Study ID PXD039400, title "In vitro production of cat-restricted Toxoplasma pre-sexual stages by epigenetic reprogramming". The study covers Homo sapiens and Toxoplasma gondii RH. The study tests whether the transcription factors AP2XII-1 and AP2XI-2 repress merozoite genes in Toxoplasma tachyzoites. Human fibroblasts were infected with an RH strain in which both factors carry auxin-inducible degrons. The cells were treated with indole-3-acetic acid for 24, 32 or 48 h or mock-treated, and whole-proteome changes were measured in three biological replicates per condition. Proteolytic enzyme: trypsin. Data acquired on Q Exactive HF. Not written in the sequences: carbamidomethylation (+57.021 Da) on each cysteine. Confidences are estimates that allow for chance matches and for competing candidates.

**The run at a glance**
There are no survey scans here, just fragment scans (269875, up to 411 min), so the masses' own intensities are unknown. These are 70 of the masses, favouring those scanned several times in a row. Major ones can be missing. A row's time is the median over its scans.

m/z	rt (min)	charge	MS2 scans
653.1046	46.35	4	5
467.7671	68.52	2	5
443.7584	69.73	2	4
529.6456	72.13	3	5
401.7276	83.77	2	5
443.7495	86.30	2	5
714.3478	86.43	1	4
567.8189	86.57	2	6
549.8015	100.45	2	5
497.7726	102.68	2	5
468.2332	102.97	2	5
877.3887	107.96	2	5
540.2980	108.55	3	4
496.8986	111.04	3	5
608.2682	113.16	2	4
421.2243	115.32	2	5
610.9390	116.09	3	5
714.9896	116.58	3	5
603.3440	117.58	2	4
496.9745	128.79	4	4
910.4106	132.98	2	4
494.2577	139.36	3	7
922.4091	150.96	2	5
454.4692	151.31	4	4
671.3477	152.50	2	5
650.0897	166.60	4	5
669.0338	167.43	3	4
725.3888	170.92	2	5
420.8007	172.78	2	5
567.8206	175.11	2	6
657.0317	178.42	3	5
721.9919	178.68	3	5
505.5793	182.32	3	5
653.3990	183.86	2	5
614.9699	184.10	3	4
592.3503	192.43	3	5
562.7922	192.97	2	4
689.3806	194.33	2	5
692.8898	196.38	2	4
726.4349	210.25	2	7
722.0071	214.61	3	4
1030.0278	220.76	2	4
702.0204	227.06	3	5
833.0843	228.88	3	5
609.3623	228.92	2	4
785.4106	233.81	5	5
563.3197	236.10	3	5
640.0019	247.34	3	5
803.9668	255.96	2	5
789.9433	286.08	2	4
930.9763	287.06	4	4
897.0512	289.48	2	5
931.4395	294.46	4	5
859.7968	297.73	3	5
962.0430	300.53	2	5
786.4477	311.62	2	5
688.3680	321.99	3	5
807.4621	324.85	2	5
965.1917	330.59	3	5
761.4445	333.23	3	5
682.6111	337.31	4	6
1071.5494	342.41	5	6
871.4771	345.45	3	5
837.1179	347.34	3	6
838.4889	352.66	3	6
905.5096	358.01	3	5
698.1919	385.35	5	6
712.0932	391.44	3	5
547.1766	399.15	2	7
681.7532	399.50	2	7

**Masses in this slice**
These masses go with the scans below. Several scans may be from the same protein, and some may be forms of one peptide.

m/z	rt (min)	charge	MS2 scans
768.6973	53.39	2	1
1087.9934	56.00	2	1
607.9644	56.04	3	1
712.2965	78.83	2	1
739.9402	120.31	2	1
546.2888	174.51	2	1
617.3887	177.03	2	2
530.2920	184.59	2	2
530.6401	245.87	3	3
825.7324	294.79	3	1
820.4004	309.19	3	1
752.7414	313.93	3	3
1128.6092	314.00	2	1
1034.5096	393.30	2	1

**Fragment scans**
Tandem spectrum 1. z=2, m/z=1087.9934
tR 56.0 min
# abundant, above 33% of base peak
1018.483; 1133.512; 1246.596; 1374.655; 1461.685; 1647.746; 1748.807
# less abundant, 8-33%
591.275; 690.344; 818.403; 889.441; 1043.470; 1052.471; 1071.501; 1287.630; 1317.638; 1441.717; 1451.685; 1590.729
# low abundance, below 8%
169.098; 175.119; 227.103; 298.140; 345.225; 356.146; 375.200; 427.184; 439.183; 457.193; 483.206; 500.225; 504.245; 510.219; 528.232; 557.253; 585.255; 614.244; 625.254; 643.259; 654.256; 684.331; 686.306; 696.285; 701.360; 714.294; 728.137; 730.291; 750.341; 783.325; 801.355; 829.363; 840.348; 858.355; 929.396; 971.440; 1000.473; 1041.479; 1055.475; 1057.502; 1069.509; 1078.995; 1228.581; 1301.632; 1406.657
Call: APEETGESGALDEAQVSEAER
ID confidence: confident
Alternatives: -
Peak assignments: {"b2": 169.098, "y1": 175.119, "int(PE)": 227.103, "b3": 298.140, "int(PEE)": 356.146, "y3": 375.200, "b4": 427.184, "int(PEET)": 457.193, "y4": 504.245, "b5-H2O": 510.219, "b5": 528.232, "b6": 585.255, "y5": 591.275, "int(PEETGE)": 643.259, "a7": 686.306, "y6": 690.344, "b7-H2O": 696.285, "b7": 714.294, "b8-H2O": 783.325, "y7": 818.403, "b9-H2O": 840.348, "b9": 858.355, "y8": 889.441, "b10": 929.396, "y9-H2O": 1000.473, "y9": 1018.483, "y20-H2O 2+": 1043.470, "y20 2+": 1052.471, "prec-H2O 2+": 1078.995, "y10": 1133.512, "y11-H2O": 1228.581, "y11": 1246.596, "y12": 1317.638, "y13": 1374.655, "y14": 1461.685, "y15": 1590.729, "y16": 1647.746, "y17": 1748.807}

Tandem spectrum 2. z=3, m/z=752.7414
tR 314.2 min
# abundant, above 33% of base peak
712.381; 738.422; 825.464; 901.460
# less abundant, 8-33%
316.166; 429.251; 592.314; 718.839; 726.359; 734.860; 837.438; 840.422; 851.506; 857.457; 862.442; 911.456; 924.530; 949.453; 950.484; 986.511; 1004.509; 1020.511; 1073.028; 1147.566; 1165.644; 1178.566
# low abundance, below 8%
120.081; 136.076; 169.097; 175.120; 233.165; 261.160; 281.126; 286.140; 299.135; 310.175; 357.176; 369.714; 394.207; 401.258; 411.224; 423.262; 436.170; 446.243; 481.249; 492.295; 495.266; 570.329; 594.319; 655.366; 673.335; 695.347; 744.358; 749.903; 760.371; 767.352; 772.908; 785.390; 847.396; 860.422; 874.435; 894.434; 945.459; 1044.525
Call: FLANPNSLYANSLLPAFLYK
ID confidence: confident
Alternatives: -
Peak assignments: {"imm F": 120.081, "imm Y": 136.076, "a2": 233.165, "b2": 261.160, "int(PNS-H2O)": 281.126, "int(PNS)": 299.135, "y2": 310.175, "int(PAF)": 316.166, "y6 2+": 369.714, "y3": 423.262, "int(LPAF)": 429.251, "b4": 446.243, "y4": 570.329, "int(PAFLY)": 592.314, "b7-H2O": 726.359, "y6": 738.422, "b7": 744.358, "b8-NH3": 840.422, "y7": 851.506, "b8": 857.457, "b9": 1020.511, "y10": 1165.644}

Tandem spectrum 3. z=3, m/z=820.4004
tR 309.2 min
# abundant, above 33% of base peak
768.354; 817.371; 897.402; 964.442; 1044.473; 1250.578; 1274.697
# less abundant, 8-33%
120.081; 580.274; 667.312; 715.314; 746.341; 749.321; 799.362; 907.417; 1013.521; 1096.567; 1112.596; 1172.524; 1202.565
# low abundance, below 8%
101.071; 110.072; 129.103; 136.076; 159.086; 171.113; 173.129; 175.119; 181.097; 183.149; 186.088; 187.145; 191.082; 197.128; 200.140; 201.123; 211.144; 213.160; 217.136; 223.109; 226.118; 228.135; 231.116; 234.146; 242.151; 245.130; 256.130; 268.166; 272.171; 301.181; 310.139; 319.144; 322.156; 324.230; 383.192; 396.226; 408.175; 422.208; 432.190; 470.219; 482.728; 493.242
Call: SPAVDFEAFPLLQFETSSAGMSK
ID confidence: confident
Alternatives: -
Peak assignments: {"imm Q": 101.071, "imm F": 120.081, "y1-H2O": 129.103, "int(AV)": 171.113, "int(PL-CO)": 183.149, "int(PL)": 211.144, "a3": 228.135, "y2": 234.146, "int(LQ)": 242.151, "int(FP)": 245.130, "b3": 256.130, "int(PAV)": 268.166, "int(PLL)": 324.230, "int(PAVD)": 383.192, "y4": 422.208, "b5": 470.219, "y5": 493.242, "y6": 580.274, "y7": 667.312, "b7": 746.341, "y8": 768.354, "b8-H2O": 799.362, "b8": 817.371, "y9": 897.402, "b9": 964.442, "y10": 1044.473, "y11": 1172.524}

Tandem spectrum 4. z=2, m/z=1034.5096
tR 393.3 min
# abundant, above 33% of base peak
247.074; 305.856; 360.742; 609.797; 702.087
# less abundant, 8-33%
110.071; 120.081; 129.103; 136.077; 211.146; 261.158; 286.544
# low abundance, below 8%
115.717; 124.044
Call: unassigned

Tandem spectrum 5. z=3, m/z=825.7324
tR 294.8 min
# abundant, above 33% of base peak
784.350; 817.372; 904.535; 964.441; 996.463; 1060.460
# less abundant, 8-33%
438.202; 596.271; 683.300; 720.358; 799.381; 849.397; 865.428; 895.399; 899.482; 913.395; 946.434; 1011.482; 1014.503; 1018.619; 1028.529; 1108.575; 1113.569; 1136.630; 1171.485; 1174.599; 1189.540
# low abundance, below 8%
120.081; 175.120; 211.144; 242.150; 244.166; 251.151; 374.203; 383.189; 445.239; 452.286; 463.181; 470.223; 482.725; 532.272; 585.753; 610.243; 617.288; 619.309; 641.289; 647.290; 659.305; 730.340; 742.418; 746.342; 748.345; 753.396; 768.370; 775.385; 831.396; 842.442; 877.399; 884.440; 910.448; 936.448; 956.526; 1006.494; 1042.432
Against scan 3, the neutral mass is about 16.00 Da heavier. Shared peaks include that scan's b5, b7, b8 and b9. Moved by the same mass: that scan's y4 to 438.202, y6 to 596.271, y7 to 683.300, y8 to 784.350, y9 to 913.395.
Call: SPAVDFEAFPLLQFETSSAGM[Oxidation]SK
ID confidence: confident
Alternatives: -
Peak assignments: {"imm F": 120.081, "int(PL)": 211.144, "int(LQ)": 242.150, "y4-CH4SO": 374.203, "int(PAVD)": 383.189, "y4": 438.202, "y5-CH4SO": 445.239, "int(PLLQ)": 452.286, "int(DFEA)": 463.181, "b5": 470.223, "y6-CH4SO": 532.272, "y11-H2O 2+": 585.753, "y6": 596.271, "b6": 617.288, "int(PAVDFE)": 659.305, "y7": 683.300, "b7": 746.342, "y8": 784.350, "b8": 817.372, "y9-CH4SO": 849.397, "y16 2+": 865.428, "y9": 913.395, "a9": 936.448, "b9-H2O": 946.434, "b9": 964.441, "y10-CH4SO": 996.463, "y10": 1060.460, "y11-NH3": 1171.485}

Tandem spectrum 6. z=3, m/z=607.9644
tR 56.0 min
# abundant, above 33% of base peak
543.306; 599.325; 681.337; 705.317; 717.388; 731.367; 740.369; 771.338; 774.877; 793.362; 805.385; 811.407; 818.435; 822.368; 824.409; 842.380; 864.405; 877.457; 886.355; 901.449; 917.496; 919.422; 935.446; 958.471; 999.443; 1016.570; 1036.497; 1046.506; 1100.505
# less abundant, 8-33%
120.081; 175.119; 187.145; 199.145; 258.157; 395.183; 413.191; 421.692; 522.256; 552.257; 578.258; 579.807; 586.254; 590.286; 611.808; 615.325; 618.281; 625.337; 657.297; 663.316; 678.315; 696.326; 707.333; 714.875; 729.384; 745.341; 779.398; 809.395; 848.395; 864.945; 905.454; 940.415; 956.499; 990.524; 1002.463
Call: NQTHAPSGAFADELHAR
ID confidence: probable
Alternatives: -
Peak assignments: {"imm F": 120.081, "y1": 175.119, "b5": 552.257, "y5": 625.337, "y6": 740.369, "b8": 793.362, "y7": 811.407, "b9": 864.405, "y8": 958.471}

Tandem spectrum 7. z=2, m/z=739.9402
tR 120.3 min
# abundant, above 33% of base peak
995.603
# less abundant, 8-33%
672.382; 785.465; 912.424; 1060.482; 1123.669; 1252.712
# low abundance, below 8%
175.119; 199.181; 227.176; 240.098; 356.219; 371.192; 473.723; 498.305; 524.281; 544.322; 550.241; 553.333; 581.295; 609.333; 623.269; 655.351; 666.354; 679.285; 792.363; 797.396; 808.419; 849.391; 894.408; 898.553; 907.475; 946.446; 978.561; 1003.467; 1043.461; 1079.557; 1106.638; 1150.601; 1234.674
Call: LLEQPLLQQQLR
ID confidence: confident
Alternatives: -
Peak assignments: {"y1": 175.119, "a2": 199.181, "b2": 227.176, "b3": 356.219, "int(LEQ)": 371.192, "y8 2+": 498.305, "y4": 544.322, "y5-NH3": 655.351, "y5": 672.382, "y6": 785.465, "y7": 898.553, "y8": 995.603, "y9-NH3": 1106.638, "y9": 1123.669, "y10": 1252.712}

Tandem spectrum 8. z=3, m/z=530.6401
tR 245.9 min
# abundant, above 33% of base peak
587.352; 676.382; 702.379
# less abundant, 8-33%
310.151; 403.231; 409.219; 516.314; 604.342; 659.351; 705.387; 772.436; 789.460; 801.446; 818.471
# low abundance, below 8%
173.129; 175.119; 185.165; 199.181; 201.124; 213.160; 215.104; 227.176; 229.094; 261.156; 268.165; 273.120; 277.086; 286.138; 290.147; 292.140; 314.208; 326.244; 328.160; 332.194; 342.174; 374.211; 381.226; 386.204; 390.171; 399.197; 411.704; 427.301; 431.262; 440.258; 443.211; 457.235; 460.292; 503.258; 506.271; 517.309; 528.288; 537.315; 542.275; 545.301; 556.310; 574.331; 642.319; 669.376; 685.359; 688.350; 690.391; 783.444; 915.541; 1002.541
Call: ATHVPVALVDALLDR
ID confidence: confident
Alternatives: -
Peak assignments: {"y1": 175.119, "int(LL-CO)": 199.181, "int(VD)": 215.104, "int(LL)": 227.176, "int(PVA)": 268.165, "y2-NH3": 273.120, "int(VDA)": 286.138, "y2": 290.147, "b3-H2O": 292.140, "b3": 310.151, "a4": 381.226, "y3-NH3": 386.204, "y3": 403.231, "b4": 409.219, "b5": 506.271, "y4": 516.314, "y5": 587.352, "b7": 676.382, "y6-NH3": 685.359, "y6": 702.379, "b8": 789.460, "y7": 801.446}
Apparently also in the isolation window: VLLLDDVLTSGTAIR (3+, m/z 529.31): b2 213.160, b3 326.244, y4 460.292, y5 517.309, y6 604.342, y7 705.387, y8 818.471

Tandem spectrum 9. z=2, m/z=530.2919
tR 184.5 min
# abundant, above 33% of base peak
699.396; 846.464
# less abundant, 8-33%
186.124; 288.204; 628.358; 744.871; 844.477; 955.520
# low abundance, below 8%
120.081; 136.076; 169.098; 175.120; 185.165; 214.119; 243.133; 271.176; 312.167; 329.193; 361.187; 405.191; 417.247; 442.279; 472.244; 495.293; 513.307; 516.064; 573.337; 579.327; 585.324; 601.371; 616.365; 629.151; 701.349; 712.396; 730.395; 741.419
Call: NVFAWLPGR
ID confidence: confident
Alternatives: -
Peak assignments: {"imm F": 120.081, "y1": 175.120, "a2": 186.124, "b2": 214.119, "y3-NH3": 312.167, "y3": 329.193, "b3": 361.187, "int(FAW)": 405.191, "y4": 442.279, "y5": 628.358, "y6": 699.396, "y7": 846.464}

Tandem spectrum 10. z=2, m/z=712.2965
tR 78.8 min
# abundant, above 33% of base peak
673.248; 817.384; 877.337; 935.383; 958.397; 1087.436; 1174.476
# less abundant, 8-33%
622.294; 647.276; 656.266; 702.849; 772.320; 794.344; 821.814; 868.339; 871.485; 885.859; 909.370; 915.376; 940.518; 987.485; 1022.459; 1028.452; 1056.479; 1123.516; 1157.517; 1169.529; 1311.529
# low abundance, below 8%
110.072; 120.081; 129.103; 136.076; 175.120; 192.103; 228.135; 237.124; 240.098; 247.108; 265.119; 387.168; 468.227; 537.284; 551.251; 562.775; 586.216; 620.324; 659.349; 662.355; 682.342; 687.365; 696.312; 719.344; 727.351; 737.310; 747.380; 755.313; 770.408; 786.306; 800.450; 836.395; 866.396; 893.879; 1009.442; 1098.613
Call: unknown

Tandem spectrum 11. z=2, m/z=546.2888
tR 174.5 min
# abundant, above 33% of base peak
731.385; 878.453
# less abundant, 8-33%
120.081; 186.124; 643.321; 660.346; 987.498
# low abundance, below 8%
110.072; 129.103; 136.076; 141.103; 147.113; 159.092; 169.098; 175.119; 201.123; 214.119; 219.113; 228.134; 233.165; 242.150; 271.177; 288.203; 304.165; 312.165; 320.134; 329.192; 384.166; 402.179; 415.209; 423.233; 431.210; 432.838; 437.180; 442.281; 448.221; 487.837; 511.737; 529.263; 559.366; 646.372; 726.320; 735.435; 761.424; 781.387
Compared with scan 9, this peptide measures about 31.99 Da heavier. Recurring here: that scan's b2, y1, y3 and y4. Moved by the same mass: that scan's y5 to 660.346, y6 to 731.385, y7 to 878.453.
Call: NVFAW[Dioxidation]LPGR
ID confidence: probable
Alternatives: -
Peak assignments: {"imm F": 120.081, "imm W": 159.092, "y1": 175.119, "a2": 186.124, "b2": 214.119, "int(FA)": 219.113, "y3-NH3": 312.165, "y3": 329.192, "int(FAW[Dioxidation])": 437.180, "y4": 442.281, "y5-NH3": 643.321, "y5": 660.346, "y6": 731.385, "y7": 878.453}

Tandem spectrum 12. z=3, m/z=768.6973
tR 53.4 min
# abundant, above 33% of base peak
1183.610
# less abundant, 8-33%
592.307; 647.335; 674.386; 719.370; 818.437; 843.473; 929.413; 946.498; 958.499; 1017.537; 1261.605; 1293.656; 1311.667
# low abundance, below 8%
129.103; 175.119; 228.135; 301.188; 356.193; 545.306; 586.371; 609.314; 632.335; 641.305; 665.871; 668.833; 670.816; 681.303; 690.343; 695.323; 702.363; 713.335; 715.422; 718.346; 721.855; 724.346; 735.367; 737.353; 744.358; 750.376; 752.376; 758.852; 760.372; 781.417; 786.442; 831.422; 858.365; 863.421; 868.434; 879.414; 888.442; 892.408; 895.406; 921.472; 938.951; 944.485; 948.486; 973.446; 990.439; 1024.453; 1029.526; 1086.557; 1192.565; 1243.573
Call: APEETGESGALDEAQVSEAERK with an M+1 precursor
ID confidence: probable
Alternatives: -
Peak assignments: {"y1-H2O": 129.103, "y5": 632.335, "y6": 719.370, "y7": 818.437, "y17-H2O 2+": 879.414, "y18 2+": 938.951, "y8": 946.498, "y9": 1017.537, "b11-H2O": 1024.453, "y11": 1261.605}

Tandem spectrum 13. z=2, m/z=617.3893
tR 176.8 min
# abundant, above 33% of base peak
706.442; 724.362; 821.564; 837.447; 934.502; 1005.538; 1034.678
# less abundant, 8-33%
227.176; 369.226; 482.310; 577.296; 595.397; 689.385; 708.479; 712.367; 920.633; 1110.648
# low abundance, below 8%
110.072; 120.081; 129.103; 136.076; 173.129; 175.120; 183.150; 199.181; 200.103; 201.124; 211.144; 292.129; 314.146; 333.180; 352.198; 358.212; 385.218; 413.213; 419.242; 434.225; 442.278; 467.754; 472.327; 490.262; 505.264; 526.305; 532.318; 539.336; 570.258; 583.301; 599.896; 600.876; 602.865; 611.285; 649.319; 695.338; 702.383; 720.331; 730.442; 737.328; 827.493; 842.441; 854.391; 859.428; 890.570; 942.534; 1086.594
Call: AQNVLLLLPPR
ID confidence: confident
Alternatives: -
Peak assignments: {"y1": 175.120, "b2": 200.103, "b3": 314.146, "y3-NH3": 352.198, "y3": 369.226, "a4": 385.218, "b4": 413.213, "y4": 482.310, "b5": 526.305, "y5": 595.397, "y6": 708.479, "y7": 821.564, "y8": 920.633, "y9": 1034.678}

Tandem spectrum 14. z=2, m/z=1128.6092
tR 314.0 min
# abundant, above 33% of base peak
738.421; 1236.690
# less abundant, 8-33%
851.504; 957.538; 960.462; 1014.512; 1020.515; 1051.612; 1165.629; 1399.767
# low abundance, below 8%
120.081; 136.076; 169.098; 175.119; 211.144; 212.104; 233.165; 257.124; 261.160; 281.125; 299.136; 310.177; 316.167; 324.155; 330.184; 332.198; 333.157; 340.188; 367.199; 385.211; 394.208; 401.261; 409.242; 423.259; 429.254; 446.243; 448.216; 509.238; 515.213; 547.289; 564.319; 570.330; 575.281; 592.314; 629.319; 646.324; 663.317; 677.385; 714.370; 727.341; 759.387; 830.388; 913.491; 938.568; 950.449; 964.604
Same neutral mass as scan 2, at another charge and at about the same time. The peaks in common include scan 2's b2, b4, b9, y2, y3, y4, y6 and y7.
Call: FLANPNSLYANSLLPAFLYK
ID confidence: confident
Alternatives: -
Peak assignments: {"imm F": 120.081, "imm Y": 136.076, "int(PA)": 169.098, "int(LP)": 211.144, "int(NP)": 212.104, "a2": 233.165, "b2": 261.160, "int(PNS-H2O)": 281.125, "int(PNS)": 299.136, "y2": 310.177, "int(PAF)": 316.167, "b3": 332.198, "y3": 423.259, "b4": 446.243, "y4": 570.330, "int(PNSLY)": 575.281, "int(PAFLY)": 592.314, "int(PNSLYA)": 646.324, "b7-NH3": 727.341, "y6": 738.421, "y7": 851.504, "b9": 1020.515, "y9": 1051.612, "y11": 1236.690, "y12": 1399.767}

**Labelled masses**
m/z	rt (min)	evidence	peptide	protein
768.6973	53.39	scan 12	APEETGESGALDEAQVSEAERK with an M+1 precursor	BOS complex subunit NCLN (A0A7J6K2N3)
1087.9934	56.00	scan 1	APEETGESGALDEAQVSEAER	BOS complex subunit NCLN (A0A7J6K2N3)
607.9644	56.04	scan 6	NQTHAPSGAFADELHAR	BOS complex subunit NCLN (A0A7J6K2N3)
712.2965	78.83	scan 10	unknown	-
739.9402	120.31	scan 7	LLEQPLLQQQLR	BOS complex subunit NCLN (A0A7J6K2N3)
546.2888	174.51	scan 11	NVFAW[Dioxidation]LPGR	BOS complex subunit NCLN (A0A7J6K2N3)
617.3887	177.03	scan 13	AQNVLLLLPPR	BOS complex subunit NCLN (A0A7J6K2N3)
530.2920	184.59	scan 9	NVFAWLPGR	BOS complex subunit NCLN (A0A7J6K2N3)
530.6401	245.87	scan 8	ATHVPVALVDALLDR	BOS complex subunit NCLN (A0A7J6K2N3)
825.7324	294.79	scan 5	SPAVDFEAFPLLQFETSSAGM[Oxidation]SK	BOS complex subunit NCLN (A0A7J6K2N3)
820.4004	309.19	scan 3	SPAVDFEAFPLLQFETSSAGMSK	BOS complex subunit NCLN (A0A7J6K2N3)
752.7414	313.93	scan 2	FLANPNSLYANSLLPAFLYK	BOS complex subunit NCLN (A0A7J6K2N3)
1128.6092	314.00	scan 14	FLANPNSLYANSLLPAFLYK	BOS complex subunit NCLN (A0A7J6K2N3)
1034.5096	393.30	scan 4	unknown	-

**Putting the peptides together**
- Scans 1, 2, 3, 5, 6, 7, 8, 9, 11, 12, 13 and 14: 9 peptides of BOS complex subunit NCLN (TGRH88_075460, A0A7J6K2N3, Toxoplasma gondii). These scans cover residues 86-108, 154-165, 177-224, 265-284, 320-328 and 602-618 of its 711 residues.